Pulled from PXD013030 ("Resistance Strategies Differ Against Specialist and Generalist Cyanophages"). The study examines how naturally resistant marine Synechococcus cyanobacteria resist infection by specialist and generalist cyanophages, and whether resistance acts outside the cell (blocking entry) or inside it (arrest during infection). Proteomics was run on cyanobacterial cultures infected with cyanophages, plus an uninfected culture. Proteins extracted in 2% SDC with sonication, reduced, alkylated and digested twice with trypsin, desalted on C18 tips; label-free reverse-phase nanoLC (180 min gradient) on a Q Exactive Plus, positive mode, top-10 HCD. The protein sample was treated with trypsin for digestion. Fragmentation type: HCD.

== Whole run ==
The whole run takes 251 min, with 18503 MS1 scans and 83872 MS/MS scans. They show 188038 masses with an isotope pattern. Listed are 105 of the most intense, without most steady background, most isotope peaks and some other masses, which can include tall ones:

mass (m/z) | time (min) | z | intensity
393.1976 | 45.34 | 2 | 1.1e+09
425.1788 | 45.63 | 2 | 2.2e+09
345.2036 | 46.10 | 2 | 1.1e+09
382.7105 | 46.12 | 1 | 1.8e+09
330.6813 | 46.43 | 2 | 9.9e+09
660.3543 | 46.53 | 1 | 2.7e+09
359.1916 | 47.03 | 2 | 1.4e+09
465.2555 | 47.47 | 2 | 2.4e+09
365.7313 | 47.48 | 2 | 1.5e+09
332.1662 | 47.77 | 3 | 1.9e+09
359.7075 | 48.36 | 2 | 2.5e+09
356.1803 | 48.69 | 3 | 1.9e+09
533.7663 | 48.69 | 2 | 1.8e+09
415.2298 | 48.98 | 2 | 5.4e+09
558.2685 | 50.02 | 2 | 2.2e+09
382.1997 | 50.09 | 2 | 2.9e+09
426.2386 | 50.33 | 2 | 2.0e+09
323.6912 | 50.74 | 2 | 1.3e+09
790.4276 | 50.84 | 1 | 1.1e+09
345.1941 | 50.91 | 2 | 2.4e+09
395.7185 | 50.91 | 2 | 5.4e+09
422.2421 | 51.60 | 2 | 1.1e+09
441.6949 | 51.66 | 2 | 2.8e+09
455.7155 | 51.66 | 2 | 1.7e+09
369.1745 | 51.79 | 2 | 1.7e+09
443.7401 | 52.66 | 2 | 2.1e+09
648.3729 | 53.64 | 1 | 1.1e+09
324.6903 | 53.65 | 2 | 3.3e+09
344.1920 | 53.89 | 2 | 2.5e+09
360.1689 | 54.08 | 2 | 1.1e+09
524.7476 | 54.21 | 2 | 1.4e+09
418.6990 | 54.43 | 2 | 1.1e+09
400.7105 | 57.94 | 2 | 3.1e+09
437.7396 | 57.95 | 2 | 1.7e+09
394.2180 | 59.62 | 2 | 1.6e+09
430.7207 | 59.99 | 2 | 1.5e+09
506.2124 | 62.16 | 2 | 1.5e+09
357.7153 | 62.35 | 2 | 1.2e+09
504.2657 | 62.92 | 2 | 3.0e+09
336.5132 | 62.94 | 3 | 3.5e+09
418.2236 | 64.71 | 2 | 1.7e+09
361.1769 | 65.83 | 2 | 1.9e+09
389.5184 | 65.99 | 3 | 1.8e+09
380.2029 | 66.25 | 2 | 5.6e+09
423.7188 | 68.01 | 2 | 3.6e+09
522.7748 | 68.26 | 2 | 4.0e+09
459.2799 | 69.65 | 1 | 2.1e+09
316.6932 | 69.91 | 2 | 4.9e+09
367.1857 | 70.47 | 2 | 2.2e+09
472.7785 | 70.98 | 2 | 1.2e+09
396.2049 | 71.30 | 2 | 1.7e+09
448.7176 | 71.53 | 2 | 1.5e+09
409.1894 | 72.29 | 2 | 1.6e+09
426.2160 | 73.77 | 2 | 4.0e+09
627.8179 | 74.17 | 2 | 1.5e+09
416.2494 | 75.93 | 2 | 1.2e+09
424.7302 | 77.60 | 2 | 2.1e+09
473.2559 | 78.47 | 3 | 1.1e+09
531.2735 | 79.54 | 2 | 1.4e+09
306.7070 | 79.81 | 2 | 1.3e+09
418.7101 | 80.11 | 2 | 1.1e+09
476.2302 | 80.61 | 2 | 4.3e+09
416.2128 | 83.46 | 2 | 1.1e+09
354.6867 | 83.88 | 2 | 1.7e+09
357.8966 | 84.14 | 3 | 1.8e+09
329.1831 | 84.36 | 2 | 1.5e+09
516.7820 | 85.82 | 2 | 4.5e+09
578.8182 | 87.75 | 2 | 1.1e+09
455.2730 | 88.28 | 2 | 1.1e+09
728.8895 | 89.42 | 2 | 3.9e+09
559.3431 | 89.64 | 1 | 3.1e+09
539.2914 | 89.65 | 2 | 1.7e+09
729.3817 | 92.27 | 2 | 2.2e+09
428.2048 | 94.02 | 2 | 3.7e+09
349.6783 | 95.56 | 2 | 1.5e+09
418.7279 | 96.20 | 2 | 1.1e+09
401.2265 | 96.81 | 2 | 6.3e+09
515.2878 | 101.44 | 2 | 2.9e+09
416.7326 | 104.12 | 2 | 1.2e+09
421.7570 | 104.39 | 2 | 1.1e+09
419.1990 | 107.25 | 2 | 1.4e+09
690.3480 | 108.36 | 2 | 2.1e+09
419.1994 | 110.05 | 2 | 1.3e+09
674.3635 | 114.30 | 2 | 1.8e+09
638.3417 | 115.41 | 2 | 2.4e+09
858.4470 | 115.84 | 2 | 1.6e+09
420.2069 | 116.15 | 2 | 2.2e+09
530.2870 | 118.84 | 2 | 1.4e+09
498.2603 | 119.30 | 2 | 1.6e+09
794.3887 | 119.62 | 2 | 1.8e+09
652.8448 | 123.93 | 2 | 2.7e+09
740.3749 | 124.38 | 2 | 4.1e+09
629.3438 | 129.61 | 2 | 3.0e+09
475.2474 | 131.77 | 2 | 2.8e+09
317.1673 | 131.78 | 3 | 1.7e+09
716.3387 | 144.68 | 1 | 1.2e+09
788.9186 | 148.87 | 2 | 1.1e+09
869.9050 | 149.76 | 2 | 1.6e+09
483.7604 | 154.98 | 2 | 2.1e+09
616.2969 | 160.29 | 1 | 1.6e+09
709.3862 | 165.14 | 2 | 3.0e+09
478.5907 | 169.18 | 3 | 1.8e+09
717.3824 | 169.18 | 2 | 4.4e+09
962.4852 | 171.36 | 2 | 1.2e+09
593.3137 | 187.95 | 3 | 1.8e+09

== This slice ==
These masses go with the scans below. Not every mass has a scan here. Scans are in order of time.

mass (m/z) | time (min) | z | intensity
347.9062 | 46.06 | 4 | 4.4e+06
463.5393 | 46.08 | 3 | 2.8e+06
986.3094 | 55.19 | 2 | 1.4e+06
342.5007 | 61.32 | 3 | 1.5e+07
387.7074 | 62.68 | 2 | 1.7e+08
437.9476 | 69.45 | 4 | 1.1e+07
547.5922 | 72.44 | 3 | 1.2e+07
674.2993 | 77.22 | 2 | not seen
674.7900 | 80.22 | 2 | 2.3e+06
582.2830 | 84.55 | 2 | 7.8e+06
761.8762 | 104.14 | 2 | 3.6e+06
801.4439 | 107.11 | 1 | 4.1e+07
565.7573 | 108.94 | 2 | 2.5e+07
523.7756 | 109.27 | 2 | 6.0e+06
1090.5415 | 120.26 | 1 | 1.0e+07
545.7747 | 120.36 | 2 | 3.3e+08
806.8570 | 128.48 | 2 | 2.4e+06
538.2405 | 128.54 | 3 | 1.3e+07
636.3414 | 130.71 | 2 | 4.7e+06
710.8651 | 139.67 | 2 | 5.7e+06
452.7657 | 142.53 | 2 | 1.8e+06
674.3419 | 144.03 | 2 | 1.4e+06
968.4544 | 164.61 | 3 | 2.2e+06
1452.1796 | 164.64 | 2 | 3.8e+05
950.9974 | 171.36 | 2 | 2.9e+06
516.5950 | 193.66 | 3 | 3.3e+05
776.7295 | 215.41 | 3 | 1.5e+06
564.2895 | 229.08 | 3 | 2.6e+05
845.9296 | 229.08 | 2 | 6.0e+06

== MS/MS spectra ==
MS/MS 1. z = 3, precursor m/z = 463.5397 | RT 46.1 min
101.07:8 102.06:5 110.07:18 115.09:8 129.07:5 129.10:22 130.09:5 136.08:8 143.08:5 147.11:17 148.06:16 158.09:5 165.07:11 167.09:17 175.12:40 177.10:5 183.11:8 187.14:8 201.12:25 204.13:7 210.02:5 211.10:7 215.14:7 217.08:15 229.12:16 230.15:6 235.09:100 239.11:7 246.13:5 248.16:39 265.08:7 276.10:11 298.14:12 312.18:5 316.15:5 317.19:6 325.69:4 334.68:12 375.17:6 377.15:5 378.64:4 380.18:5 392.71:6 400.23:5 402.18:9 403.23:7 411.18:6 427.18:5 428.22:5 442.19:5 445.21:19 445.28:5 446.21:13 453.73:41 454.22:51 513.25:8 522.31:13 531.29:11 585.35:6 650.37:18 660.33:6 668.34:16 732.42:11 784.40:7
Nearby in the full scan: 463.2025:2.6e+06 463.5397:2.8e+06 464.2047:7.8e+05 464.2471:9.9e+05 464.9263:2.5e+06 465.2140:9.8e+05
ID: SGHHC[Carbamidomethyl]C[Carbamidomethyl]QPLHR
Assignment confidence: 90%
Marked peaks:
  175.12 y_1
  110.07 H immonium
  650.37 y_5
  522.31 y_4
  101.07 Q immonium
  158.09 y_1-NH3
  312.18 y_2
  325.69 y_5^2

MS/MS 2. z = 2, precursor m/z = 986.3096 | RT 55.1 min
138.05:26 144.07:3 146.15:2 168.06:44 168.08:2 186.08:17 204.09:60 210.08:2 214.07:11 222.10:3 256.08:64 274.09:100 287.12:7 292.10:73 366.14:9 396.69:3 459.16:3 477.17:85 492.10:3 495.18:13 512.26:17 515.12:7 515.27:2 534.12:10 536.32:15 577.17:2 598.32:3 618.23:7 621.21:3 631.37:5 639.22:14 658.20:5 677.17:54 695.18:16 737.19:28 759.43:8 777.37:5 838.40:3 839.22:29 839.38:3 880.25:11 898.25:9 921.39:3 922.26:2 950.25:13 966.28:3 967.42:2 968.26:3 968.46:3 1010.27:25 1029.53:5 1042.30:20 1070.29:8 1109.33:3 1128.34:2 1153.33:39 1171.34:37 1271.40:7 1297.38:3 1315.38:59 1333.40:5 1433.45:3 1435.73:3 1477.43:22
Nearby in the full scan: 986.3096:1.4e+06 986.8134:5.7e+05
ID: unassigned

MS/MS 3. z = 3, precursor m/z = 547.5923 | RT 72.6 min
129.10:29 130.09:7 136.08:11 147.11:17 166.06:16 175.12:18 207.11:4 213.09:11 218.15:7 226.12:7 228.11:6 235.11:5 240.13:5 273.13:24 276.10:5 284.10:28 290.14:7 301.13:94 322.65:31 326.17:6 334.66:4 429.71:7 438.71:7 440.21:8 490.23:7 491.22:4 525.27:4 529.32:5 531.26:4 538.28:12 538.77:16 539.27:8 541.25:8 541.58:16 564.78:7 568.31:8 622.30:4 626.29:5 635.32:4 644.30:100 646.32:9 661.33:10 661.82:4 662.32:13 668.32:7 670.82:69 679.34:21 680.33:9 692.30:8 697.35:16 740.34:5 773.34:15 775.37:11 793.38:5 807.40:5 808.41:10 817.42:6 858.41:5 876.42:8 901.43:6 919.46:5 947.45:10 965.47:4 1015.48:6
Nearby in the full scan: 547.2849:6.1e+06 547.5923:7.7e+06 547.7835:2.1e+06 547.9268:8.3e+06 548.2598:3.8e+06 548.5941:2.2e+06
ID: YHPDINKEPGAEDR
Assignment confidence: 99%
Marked peaks:
  644.30 y_6
  301.13 b_2
  670.82 y_12^2
  322.65 y_6^2
  273.13 a_2
  175.12 y_1
  697.35 internal-PDINKE
  541.58 parent-H2O^3
  773.34 y_7
  662.32 y_12-NH3^2
  213.09 internal-PD
  136.08 Y immonium
  440.21 internal-PDIN
  568.31 internal-PDINK
  290.14 y_2
  226.12 internal-PGA
  564.78 y_10^2
  490.23 y_4
  901.43 y_8
  326.17 internal-PDI
  1015.48 y_9
  740.34 b_6
  626.29 b_5
  622.30 y_11^2
  661.82 y_12-H2O^2

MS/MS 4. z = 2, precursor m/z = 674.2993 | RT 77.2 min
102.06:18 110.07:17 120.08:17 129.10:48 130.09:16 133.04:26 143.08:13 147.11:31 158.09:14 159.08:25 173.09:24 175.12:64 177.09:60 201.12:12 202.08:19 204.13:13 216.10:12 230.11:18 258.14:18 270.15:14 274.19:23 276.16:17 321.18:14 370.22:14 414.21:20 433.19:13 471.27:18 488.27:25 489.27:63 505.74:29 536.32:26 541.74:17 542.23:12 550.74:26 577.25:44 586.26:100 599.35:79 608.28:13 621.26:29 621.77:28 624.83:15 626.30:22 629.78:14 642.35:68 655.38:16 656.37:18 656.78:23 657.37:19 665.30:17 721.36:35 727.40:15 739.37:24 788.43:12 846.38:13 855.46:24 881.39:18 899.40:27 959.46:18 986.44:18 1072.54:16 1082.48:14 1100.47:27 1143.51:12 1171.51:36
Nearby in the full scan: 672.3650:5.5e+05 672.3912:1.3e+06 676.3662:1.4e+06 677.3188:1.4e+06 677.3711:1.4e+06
ID: EAGRPDLC[Carbamidomethyl]SNASA
Assignment confidence: 99%
Marked peaks:
  586.26 b_11^2
  177.09 y_2
  577.25 b_11-H2O^2
  1171.51 b_11
  721.36 b_7-H2O
  621.26 b_12-NH3^2
  899.40 b_8
  1100.47 b_10
  550.74 b_10^2
  133.04 C(cam) immonium
  159.08 y_2-H2O
  739.37 b_7
  173.09 a_2
  414.21 b_4
  202.08 internal-SN
  230.11 a_3
  881.39 b_8-H2O
  986.44 b_9
  102.06 a_1
  665.30 parent-H2O^2
  541.74 b_10-H2O^2
  629.78 b_12^2
  1082.48 b_10-H2O
  608.28 b_6-H2O
  542.23 b_10-NH3^2
  1143.51 a_11

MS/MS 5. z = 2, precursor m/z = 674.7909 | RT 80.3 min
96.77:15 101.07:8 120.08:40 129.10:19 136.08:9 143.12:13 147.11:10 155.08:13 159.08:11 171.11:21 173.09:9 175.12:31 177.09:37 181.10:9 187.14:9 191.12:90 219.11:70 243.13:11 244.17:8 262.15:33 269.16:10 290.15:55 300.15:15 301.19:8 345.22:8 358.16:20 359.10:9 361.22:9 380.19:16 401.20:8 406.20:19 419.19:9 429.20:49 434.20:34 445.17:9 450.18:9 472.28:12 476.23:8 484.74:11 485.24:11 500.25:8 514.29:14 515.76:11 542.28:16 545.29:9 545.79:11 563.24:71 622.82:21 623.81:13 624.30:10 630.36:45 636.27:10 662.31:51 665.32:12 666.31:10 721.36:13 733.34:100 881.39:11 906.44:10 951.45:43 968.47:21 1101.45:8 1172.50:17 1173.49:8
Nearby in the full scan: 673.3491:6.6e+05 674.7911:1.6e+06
ID: EAGRPDLC[Carbamidomethyl]SN[Deamidated]ASA
Assignment confidence: 40%
Could also be: other [60%]
Marked peaks:
  177.09 y_2
  1172.50 b_11
  721.36 b_7-H2O
  881.39 b_8-H2O
  159.08 y_2-H2O
  450.18 y_5
  173.09 a_2
  1101.45 b_10

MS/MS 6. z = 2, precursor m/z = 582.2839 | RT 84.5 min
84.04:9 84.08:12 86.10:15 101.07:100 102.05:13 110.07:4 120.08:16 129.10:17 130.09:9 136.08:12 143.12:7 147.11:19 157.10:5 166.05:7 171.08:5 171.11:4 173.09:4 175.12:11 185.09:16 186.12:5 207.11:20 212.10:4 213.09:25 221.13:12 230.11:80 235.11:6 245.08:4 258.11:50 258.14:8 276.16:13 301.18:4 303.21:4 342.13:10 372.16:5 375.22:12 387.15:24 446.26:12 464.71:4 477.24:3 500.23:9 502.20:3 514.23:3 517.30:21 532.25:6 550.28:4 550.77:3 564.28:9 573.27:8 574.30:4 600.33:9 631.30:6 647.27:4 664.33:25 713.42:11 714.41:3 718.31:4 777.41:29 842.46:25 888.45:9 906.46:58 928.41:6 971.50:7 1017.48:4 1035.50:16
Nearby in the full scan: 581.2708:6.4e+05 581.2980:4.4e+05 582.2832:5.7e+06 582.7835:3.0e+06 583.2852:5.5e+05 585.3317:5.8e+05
ID: [Carbamidomethyl]-AEELM[Oxidation]AAVEK
Assignment confidence: 80%
Could also be: other [20%]
Marked peaks:
  101.07 a_1
  230.11 a_2
  906.46 y_8
  258.11 b_2
  777.41 y_7
  842.46 y_8-CH4SO
  664.33 y_6
  387.15 b_3
  517.30 y_5
  147.11 y_1
  129.10 y_1-H2O
  1035.50 y_9
  86.10 L/I immonium
  276.16 y_2
  102.05 E immonium
  446.26 y_4
  84.08 K-NH3 immonium
  375.22 y_3
  713.42 y_7-CH4SO
  600.33 y_6-CH4SO
  130.09 y_1-NH3
  84.04 E-H2O immonium
  500.23 b_4
  888.45 y_8-H2O
  258.14 y_2-H2O
  971.50 y_9-CH4SO
  143.12 internal-AV-CO
  1017.48 y_9-H2O
  647.27 b_5
  171.11 internal-AV
  550.28 parent-CH4SO^2
  718.31 b_6

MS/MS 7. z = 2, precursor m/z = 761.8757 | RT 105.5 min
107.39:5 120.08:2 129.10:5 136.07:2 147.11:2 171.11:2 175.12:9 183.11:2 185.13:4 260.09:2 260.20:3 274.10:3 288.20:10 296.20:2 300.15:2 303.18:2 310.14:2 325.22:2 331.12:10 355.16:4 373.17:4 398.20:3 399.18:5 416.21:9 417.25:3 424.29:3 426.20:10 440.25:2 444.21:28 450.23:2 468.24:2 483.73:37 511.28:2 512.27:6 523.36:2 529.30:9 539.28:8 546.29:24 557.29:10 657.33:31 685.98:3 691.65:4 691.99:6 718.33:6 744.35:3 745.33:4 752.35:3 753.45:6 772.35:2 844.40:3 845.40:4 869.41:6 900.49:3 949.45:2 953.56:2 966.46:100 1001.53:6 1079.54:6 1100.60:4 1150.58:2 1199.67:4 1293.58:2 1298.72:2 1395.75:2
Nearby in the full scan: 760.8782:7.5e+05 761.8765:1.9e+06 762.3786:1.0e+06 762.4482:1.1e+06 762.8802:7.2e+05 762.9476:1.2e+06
ID: IGSDALPPDPQEQR
Assignment confidence: 99%
Marked peaks:
  966.46 y_8
  483.73 y_8^2
  657.33 y_5
  444.21 b_5
  557.29 b_6
  331.12 internal-GSDA
  426.20 b_5-H2O
  529.30 a_6
  416.21 a_5
  175.12 y_1
  539.28 b_6-H2O
  869.41 y_7
  1079.54 y_9
  373.17 b_4
  355.16 b_4-H2O
  185.13 internal-AL
  274.10 internal-SDA
  772.35 y_6
  310.14 internal-PPD
  303.18 y_2
  1150.58 y_10
  171.11 b_2
  300.15 internal-DAL
  260.09 internal-GSD

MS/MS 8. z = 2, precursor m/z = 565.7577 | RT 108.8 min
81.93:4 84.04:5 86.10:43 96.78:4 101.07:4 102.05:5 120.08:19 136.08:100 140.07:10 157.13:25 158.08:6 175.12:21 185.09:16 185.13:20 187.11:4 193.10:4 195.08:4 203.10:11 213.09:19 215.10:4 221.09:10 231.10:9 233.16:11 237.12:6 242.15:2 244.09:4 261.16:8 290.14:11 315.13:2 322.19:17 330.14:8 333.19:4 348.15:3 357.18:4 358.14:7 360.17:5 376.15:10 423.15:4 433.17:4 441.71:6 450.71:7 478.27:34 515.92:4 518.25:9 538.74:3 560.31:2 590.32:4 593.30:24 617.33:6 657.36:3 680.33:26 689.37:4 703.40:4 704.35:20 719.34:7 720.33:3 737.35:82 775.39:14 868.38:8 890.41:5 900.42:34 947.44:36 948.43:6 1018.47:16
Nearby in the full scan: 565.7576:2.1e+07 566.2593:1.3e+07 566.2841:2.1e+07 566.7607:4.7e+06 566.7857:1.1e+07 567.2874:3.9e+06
ID: ETYGSDGVFR
Assignment confidence: 99%
Marked peaks:
  136.08 Y immonium
  737.35 y_7
  900.42 y_8
  478.27 y_4
  680.33 y_6
  593.30 y_5
  175.12 y_1
  120.08 F immonium
  213.09 b_2-H2O
  322.19 y_2
  203.10 a_2
  221.09 internal-YG
  376.15 b_3-H2O
  231.10 b_2
  719.34 y_7-H2O
  450.71 y_8^2
  441.71 y_8-H2O^2
  102.05 a_1
  360.17 y_7-H2O^2
  84.04 E-H2O immonium
  193.10 internal-YG-CO
  433.17 b_4-H2O
  423.15 internal-YGSD
  720.33 y_7-NH3

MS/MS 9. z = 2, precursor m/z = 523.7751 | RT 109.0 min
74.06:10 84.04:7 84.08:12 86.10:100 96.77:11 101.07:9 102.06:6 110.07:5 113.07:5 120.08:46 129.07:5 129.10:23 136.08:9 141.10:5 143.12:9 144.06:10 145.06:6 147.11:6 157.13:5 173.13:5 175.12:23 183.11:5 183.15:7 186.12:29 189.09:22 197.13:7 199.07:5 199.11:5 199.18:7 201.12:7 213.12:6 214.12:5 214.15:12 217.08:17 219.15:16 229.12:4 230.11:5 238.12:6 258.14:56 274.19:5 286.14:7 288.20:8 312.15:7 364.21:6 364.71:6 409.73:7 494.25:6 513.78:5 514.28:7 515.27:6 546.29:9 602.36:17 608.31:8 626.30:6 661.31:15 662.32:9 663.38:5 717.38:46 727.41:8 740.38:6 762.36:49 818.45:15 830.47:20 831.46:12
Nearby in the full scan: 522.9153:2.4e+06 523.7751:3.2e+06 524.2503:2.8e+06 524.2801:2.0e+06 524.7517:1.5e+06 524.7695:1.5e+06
ID: DTIDTNIVR
Assignment confidence: 99%
Marked peaks:
  86.10 L/I immonium
  717.38 y_6
  175.12 y_1
  189.09 a_2
  830.47 y_7
  602.36 y_5
  217.08 b_2
  74.06 T immonium
  312.15 b_3-H2O
  274.19 y_2
  199.07 b_2-H2O

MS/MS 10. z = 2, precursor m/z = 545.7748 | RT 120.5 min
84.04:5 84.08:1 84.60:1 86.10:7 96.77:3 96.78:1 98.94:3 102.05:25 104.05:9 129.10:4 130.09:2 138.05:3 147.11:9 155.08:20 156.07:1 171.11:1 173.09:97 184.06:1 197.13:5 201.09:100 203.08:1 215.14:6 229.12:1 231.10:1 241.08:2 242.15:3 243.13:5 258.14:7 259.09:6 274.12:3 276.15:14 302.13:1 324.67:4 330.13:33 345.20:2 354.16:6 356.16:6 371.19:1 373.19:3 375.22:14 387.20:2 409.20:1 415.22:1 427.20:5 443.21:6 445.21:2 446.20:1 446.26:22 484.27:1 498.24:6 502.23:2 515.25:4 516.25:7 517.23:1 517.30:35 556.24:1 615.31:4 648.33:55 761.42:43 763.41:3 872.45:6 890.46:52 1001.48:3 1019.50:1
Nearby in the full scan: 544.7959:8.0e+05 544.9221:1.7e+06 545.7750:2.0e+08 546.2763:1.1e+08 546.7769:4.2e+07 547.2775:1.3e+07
ID: AEELMAAVEK
Assignment confidence: 99%
Marked peaks:
  201.09 b_2
  173.09 a_2
  648.33 y_6
  890.46 y_8
  761.42 y_7
  517.30 y_5
  330.13 b_3
  102.05 E immonium
  446.26 y_4
  375.22 y_3
  276.15 y_2
  104.05 M immonium
  147.11 y_1
  86.10 L/I immonium
  258.14 y_2-H2O
  872.45 y_8-H2O
  443.21 b_4
  215.14 internal-EL-CO
  259.09 internal-EE
  243.13 internal-EL
  84.04 E-H2O immonium
  324.67 y_6^2
  129.10 y_1-H2O
  373.19 internal-MAAV
  242.15 internal-AAV
  274.12 internal-MAA
  241.08 internal-EE-H2O
  387.20 internal-LMAA
  445.21 internal-ELMA
  130.09 y_1-NH3
  556.24 b_5-H2O
  302.13 a_3
  415.22 a_4
  229.12 internal-VE
  371.19 internal-AAVE
  84.08 K-NH3 immonium
  1019.50 y_9
  231.10 internal-EE-CO
  203.08 internal-MA
  171.11 internal-AV

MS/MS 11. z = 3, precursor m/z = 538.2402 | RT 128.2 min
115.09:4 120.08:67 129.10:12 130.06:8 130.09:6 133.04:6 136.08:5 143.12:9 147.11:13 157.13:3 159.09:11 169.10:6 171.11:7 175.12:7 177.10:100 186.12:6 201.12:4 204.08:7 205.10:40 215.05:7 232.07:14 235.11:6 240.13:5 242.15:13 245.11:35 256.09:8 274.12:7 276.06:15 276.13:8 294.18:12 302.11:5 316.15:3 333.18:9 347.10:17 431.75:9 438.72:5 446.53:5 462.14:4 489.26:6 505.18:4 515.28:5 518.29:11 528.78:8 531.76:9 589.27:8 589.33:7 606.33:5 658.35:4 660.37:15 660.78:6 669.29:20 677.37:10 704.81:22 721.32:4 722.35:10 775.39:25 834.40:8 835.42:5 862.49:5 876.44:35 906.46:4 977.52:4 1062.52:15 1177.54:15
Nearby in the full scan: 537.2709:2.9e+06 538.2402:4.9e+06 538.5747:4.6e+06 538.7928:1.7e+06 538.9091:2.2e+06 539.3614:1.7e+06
ID: GFAC[Carbamidomethyl]DWTDAAK[Carbamidomethyl]GEK
Assignment confidence: 70%
Could also be: other [30%]
Marked peaks:
  177.10 a_2
  120.08 F immonium
  205.10 b_2
  876.44 y_8
  775.39 y_7
  704.81 y_12^2
  347.10 internal-AC[Carbamidomethyl]D
  660.37 y_6
  276.06 internal-C[Carbamidomethyl]D
  1062.52 y_9
  1177.54 y_10
  232.07 internal-AC[Carbamidomethyl]
  147.11 y_1
  129.10 y_1-H2O
  159.09 W immonium
  518.29 y_4
  531.76 y_9^2
  333.18 y_3
  589.27 y_10^2
  276.13 b_3
  204.08 internal-AC[Carbamidomethyl]-CO
  274.12 internal-DW-CO
  133.04 C(cam) immonium
  130.09 y_1-NH3
  660.78 y_11-NH3^2
  302.11 internal-DW
  438.72 y_8^2
  446.53 y_11^3
  462.14 internal-C[Carbamidomethyl]DW
  316.15 y_3-NH3

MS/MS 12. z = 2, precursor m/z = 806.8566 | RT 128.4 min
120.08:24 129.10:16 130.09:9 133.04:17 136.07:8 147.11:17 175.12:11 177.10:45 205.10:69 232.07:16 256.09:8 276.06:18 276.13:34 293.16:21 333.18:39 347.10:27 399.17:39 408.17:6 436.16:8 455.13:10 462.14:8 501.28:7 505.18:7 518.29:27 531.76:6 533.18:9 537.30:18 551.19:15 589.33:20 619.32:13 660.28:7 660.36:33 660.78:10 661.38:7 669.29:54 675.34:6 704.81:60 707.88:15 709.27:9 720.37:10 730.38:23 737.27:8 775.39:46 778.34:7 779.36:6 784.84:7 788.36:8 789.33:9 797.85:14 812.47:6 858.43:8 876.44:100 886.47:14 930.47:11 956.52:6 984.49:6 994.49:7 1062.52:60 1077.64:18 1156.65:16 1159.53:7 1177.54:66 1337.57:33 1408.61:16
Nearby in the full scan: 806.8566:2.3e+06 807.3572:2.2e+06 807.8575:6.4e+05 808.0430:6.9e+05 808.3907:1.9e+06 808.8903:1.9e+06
ID: GFAC[Carbamidomethyl]DWTDAAK[Carbamidomethyl]GEK
Assignment confidence: 75%
Could also be: other [25%]
Marked peaks:
  876.44 y_8
  205.10 b_2
  1177.54 y_10
  704.81 y_12^2
  1062.52 y_9
  775.39 y_7
  177.10 a_2
  333.18 y_3
  276.13 b_3
  660.36 y_6
  347.10 internal-AC[Carbamidomethyl]D
  518.29 y_4
  120.08 F immonium
  276.06 internal-C[Carbamidomethyl]D
  147.11 y_1
  133.04 C(cam) immonium
  1408.61 y_12
  129.10 y_1-H2O
  232.07 internal-AC[Carbamidomethyl]
  551.19 b_5
  797.85 parent-H2O^2
  660.78 b_12-H2O^2+i
  130.09 y_1-NH3
  533.18 b_5-H2O
  737.27 b_6
  858.43 y_8-H2O
  462.14 internal-C[Carbamidomethyl]DW
  436.16 b_4
  660.28 b_12-H2O^2
  778.34 y_13^2
  1159.53 y_10-H2O
  531.76 y_9^2
  408.17 a_4

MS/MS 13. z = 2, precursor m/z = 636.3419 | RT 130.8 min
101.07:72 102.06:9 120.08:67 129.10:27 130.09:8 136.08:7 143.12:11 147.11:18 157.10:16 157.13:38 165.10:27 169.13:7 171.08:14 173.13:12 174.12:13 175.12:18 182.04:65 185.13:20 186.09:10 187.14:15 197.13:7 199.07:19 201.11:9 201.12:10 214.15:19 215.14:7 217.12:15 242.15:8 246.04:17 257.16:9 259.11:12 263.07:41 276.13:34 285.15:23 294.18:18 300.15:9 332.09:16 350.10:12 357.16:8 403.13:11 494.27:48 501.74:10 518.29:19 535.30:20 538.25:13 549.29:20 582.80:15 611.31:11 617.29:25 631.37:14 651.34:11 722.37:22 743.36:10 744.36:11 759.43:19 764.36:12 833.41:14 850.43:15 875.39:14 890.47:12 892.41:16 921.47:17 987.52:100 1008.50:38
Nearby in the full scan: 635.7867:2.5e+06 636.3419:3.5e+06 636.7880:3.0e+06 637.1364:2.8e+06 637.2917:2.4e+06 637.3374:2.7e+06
ID: VGQPMQITIER
Assignment confidence: 99%
Marked peaks:
  987.52 y_8
  101.07 Q immonium
  494.27 y_8^2
  129.10 a_2
  285.15 b_3
  549.29 y_9-H2O^2
  518.29 y_4
  759.43 y_6
  175.12 y_1
  157.10 b_2
  631.37 y_5
  890.47 y_7
  257.16 a_3
  102.06 E immonium
  357.16 internal-QPM

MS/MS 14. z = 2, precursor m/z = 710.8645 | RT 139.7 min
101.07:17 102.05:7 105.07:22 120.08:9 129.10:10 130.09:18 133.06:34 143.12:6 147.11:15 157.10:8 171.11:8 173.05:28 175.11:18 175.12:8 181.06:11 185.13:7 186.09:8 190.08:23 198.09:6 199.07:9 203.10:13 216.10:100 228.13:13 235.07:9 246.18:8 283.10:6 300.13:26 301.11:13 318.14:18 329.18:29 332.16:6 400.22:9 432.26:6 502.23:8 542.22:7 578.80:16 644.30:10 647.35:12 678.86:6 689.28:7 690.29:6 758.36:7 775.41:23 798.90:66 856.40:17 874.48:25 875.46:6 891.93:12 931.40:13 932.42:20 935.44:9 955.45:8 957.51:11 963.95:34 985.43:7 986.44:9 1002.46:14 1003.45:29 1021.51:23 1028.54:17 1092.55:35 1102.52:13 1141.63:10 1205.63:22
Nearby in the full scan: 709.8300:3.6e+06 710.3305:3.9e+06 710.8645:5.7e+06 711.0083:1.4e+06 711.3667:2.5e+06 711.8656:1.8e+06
ID: SQLAM[Oxidation]VQTNWVK
Assignment confidence: 99%
Marked peaks:
  216.10 b_2
  1092.55 y_9
  329.18 b_3
  874.48 y_7
  1021.51 y_8
  775.41 y_6
  1205.63 y_10
  130.09 y_1-NH3
  1028.54 y_9-CH4SO
  101.07 Q immonium
  147.11 y_1
  647.35 y_5
  957.51 y_8-CH4SO
  1141.63 y_10-CH4SO
  129.10 y_1-H2O
  199.07 b_2-NH3
  246.18 y_2
  198.09 b_2-H2O
  332.16 internal-LAM[Oxidation]
  432.26 y_3

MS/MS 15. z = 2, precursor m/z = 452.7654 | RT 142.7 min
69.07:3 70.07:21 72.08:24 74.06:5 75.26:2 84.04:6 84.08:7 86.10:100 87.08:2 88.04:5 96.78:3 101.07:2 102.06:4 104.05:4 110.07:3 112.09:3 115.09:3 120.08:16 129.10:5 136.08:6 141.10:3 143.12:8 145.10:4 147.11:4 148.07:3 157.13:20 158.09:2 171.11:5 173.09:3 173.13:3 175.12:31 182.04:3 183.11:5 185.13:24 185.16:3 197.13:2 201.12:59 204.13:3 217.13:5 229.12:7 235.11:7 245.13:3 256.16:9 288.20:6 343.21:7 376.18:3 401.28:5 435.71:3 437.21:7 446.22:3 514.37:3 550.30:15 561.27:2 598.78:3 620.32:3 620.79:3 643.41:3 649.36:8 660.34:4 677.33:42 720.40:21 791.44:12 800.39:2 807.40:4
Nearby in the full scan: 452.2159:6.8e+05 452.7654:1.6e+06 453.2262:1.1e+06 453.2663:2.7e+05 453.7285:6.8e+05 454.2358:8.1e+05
ID: IAAVLFDR
Assignment confidence: 99%
Marked peaks:
  86.10 L/I immonium
  175.12 y_1
  185.13 b_2
  72.08 V immonium
  720.40 y_6
  157.13 a_2
  120.08 F immonium
  550.30 y_4
  791.44 y_7
  256.16 b_3
  649.36 y_5
  143.12 internal-AV-CO
  437.21 y_3
  88.04 D immonium
  171.11 internal-AV
  112.09 R-NH3 immonium
  376.18 internal-LFD
  158.09 y_1-NH3

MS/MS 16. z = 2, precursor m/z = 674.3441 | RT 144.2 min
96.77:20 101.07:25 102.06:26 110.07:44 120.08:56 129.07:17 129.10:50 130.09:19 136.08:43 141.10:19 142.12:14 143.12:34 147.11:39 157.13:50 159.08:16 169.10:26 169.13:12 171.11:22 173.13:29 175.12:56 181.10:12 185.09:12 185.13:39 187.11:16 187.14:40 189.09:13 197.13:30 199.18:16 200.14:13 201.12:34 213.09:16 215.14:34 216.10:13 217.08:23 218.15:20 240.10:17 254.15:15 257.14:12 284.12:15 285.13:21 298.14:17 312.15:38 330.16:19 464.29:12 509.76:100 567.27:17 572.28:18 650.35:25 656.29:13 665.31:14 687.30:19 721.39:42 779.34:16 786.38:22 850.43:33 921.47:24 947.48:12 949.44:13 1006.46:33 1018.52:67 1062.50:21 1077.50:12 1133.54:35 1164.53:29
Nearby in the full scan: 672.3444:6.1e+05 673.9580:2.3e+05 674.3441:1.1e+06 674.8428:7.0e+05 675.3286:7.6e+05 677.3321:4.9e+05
ID: LTDPAEAADFVAK
Assignment confidence: 99%
Marked peaks:
  509.76 y_10^2
  1018.52 y_10
  120.08 F immonium
  129.10 y_1-H2O
  721.39 y_7
  187.14 a_2
  147.11 y_1
  312.15 b_3-H2O
  1133.54 y_11
  143.12 internal-VA-CO
  215.14 b_2
  201.12 y_2-NH3
  850.43 y_8
  197.13 b_2-H2O
  102.06 E immonium
  169.10 internal-PA
  650.35 y_6
  921.47 y_9
  217.08 internal-TD
  171.11 internal-VA
  218.15 y_2
  330.16 b_3
  130.09 y_1-NH3
  141.10 internal-PA-CO
  567.27 y_11^2
  298.14 internal-PAE
  213.09 internal-DP
  284.12 internal-DPA
  200.14 y_2-H2O
  189.09 internal-TD-CO
  185.09 internal-DP-CO
  464.29 y_4

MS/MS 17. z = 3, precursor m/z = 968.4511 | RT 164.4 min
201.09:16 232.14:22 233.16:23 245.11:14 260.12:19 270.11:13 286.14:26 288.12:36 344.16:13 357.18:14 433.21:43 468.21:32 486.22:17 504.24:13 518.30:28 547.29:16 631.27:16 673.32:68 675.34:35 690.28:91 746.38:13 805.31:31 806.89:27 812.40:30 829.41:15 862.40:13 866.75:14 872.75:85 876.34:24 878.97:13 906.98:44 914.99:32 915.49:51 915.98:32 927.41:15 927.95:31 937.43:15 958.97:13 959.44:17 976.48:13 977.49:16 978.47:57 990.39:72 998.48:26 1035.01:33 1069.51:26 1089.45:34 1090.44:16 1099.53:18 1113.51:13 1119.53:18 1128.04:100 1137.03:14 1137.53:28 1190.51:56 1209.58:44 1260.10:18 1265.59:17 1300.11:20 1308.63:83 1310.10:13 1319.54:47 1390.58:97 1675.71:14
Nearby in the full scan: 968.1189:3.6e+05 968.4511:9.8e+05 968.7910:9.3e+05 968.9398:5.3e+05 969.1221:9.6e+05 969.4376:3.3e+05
ID: [Acetyl]-SASPTYGELTNQGASTNIAWHQASVDR
Assignment confidence: 99%
Marked peaks:
  1128.04 y_21^2
  872.75 y_24^3
  1308.63 y_24^2
  978.47 y_18^2
  1209.58 y_22^2
  288.12 b_3
  675.34 y_6
  1035.01 y_19^2
  468.21 b_5-H2O
  927.95 y_17^2
  812.40 y_7
  806.89 y_15^2
  286.14 internal-SPT
  1069.51 y_9
  998.48 y_8
  1300.11 y_24-NH3^2
  260.12 a_3
  1099.53 y_20^2
  1260.10 y_23^2
  1119.53 y_21-NH3^2
  486.22 b_5
  631.27 b_6-H2O
  201.09 b_2
  547.29 y_5
  357.18 internal-ASPT
  862.40 y_16-NH3^2
  270.11 b_3-H2O

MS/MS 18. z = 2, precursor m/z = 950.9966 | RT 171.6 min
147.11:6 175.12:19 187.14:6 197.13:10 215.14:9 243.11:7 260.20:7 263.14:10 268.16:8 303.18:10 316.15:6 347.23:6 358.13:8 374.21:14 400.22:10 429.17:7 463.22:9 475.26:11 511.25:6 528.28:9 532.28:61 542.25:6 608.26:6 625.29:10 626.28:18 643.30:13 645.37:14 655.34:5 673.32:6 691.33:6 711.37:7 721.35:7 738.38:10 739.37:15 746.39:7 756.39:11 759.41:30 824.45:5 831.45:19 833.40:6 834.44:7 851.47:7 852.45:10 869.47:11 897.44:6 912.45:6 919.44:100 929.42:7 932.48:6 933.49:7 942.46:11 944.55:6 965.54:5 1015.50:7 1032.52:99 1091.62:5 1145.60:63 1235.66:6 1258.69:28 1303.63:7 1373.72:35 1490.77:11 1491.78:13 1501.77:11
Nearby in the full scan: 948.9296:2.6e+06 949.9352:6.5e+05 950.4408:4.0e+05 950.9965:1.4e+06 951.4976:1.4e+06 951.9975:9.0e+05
ID: LTANQDLLLC[Carbamidomethyl]NIGTAQR
Assignment confidence: 99%
Marked peaks:
  919.44 y_8
  1032.52 y_9
  1145.60 y_10
  532.28 y_5
  1373.72 y_12
  759.41 y_7
  1258.69 y_11
  175.12 y_1
  626.28 b_6-NH3
  739.37 b_7-NH3
  645.37 y_6
  374.21 y_3
  643.30 b_6
  1501.77 y_13
  869.47 b_8
  475.26 y_4
  756.39 b_7
  738.38 b_7-H2O
  303.18 y_2
  197.13 b_2-H2O
  400.22 b_4
  625.29 b_6-H2O
  215.14 b_2
  528.28 b_5
  268.16 b_3-H2O
  358.13 internal-NQD
  851.47 b_8-H2O
  1015.50 y_9-NH3
  429.17 internal-ANQD
  243.11 internal-NQ
  187.14 a_2
  511.25 b_5-NH3

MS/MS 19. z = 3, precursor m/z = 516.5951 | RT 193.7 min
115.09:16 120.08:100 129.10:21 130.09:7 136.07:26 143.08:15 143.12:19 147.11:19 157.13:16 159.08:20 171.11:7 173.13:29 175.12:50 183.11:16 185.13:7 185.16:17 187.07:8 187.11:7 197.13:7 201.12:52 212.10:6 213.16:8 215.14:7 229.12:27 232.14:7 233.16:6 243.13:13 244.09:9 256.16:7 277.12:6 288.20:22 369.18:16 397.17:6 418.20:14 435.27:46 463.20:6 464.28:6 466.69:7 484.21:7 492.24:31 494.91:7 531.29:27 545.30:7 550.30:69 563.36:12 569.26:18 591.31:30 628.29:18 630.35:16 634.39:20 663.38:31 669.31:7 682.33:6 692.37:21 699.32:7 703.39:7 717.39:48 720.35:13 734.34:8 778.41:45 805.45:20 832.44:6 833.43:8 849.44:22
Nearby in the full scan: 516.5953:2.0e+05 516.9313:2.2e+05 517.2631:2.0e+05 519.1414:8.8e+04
ID: AALEQDAADLDFLR
Assignment confidence: 99%
Marked peaks:
  120.08 F immonium
  550.30 y_4
  175.12 y_1
  435.27 y_3
  778.41 y_6
  663.38 y_5
  849.44 y_7
  288.20 y_2
  628.29 b_6
  115.09 a_2
  143.08 b_2
  699.32 b_7
  256.16 b_3

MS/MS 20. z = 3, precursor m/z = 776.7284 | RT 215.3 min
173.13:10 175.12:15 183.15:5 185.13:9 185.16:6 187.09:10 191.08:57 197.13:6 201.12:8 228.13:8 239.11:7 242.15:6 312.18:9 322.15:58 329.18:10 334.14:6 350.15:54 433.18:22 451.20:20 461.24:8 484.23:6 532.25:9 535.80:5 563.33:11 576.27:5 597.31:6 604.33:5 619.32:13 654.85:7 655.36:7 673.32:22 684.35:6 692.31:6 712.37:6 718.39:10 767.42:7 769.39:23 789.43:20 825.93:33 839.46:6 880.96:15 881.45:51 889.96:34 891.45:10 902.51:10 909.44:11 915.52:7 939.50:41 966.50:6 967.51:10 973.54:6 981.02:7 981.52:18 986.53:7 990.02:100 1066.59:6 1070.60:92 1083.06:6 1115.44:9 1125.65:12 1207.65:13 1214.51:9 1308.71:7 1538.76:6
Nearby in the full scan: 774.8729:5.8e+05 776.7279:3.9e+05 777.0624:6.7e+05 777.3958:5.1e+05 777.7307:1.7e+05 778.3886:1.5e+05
ID: YWTVQLNDTHPAIAVAELMR
Assignment confidence: 99%
Marked peaks:
  990.02 y_18^2
  1070.60 y_10
  322.15 a_2
  350.15 b_2
  881.45 y_16-NH3^2
  939.50 y_17^2
  889.96 y_16^2
  825.93 y_15^2
  769.39 y_14^2
  433.18 b_3-H2O
  451.20 b_3
  789.43 y_7
  175.12 y_1
  880.96 y_16-H2O^2
  1207.65 y_11
  619.32 y_5
  173.13 internal-TV-CO
  718.39 y_6
  329.18 internal-TVQ
  902.51 y_8
  532.25 b_4-H2O
  185.13 internal-AI
  201.12 internal-TV
  228.13 internal-VQ
  239.11 internal-TH
  1308.71 y_12
  654.85 y_12^2
  981.02 y_18-H2O^2
  712.37 y_13^2
  1083.06 y_19^2
  242.15 internal-QL
  973.54 y_9
  604.33 y_11^2
  535.80 y_10^2

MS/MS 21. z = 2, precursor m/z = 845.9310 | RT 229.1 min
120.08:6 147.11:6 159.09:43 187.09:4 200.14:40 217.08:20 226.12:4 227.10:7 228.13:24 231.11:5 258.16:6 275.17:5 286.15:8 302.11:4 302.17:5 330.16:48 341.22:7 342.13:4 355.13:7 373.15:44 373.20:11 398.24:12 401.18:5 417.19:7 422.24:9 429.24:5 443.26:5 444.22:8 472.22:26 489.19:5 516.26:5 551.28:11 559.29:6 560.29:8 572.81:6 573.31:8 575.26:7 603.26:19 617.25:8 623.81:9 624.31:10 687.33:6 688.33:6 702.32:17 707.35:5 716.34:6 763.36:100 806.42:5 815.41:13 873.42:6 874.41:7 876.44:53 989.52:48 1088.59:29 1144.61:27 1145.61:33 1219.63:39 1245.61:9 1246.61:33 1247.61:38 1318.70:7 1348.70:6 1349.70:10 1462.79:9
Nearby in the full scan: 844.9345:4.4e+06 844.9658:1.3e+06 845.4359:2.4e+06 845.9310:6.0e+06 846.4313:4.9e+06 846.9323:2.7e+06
ID: ADWVMVLLPDEFQK
Assignment confidence: 99%
Marked peaks:
  763.36 y_6
  876.44 y_7
  989.52 y_8
  373.15 b_3
  159.09 W immonium
  1219.63 y_10
  1088.59 y_9
  472.22 b_4
  603.26 b_5
  702.32 b_6
  815.41 b_7
  551.28 y_4
  422.24 y_3
  617.25 internal-PDEFQ
  286.15 internal-WV
  355.13 b_3-H2O
  1318.70 y_11
  575.26 a_5
  120.08 F immonium
  147.11 y_1
  401.18 internal-DWV
  231.11 internal-VM
  489.19 internal-PDEF
  275.17 y_2
  342.13 internal-PDE
  302.11 internal-DW
Apparently also in the isolation window: TDLLPEFAELWPEK, 2+, precursor 844.43. Ions: b_2 217.08, b_3 330.16, y_3 373.20, y_4 559.29, y_10 1245.61

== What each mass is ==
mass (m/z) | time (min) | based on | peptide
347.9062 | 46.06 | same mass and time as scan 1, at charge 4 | SGHHC[Carbamidomethyl]C[Carbamidomethyl]QPLHR
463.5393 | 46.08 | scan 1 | SGHHC[Carbamidomethyl]C[Carbamidomethyl]QPLHR
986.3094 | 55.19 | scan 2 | not assigned
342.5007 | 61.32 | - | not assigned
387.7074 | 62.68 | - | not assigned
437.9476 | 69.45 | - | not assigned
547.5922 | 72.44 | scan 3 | YHPDINKEPGAEDR
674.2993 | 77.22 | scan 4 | EAGRPDLC[Carbamidomethyl]SNASA
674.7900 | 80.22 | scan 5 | EAGRPDLC[Carbamidomethyl]SN[Deamidated]ASA (only a guess)
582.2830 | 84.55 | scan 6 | [Carbamidomethyl]-AEELM[Oxidation]AAVEK (uncertain)
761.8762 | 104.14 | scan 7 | IGSDALPPDPQEQR
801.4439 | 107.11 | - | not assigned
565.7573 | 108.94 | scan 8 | ETYGSDGVFR
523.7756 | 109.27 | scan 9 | DTIDTNIVR
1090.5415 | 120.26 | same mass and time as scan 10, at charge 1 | AEELMAAVEK
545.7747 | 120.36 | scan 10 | AEELMAAVEK
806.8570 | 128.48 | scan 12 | GFAC[Carbamidomethyl]DWTDAAK[Carbamidomethyl]GEK (uncertain)
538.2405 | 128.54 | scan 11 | GFAC[Carbamidomethyl]DWTDAAK[Carbamidomethyl]GEK (uncertain)
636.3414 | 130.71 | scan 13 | VGQPMQITIER
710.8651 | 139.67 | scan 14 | SQLAM[Oxidation]VQTNWVK
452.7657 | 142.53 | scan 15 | IAAVLFDR
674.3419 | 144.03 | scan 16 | LTDPAEAADFVAK
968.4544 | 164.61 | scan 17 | [Acetyl]-SASPTYGELTNQGASTNIAWHQASVDR
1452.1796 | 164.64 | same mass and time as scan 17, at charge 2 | [Acetyl]-SASPTYGELTNQGASTNIAWHQASVDR
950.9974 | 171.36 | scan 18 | LTANQDLLLC[Carbamidomethyl]NIGTAQR
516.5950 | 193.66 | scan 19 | AALEQDAADLDFLR
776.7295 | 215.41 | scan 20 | YWTVQLNDTHPAIAVAELMR
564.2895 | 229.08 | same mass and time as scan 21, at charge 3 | ADWVMVLLPDEFQK
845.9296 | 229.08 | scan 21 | ADWVMVLLPDEFQK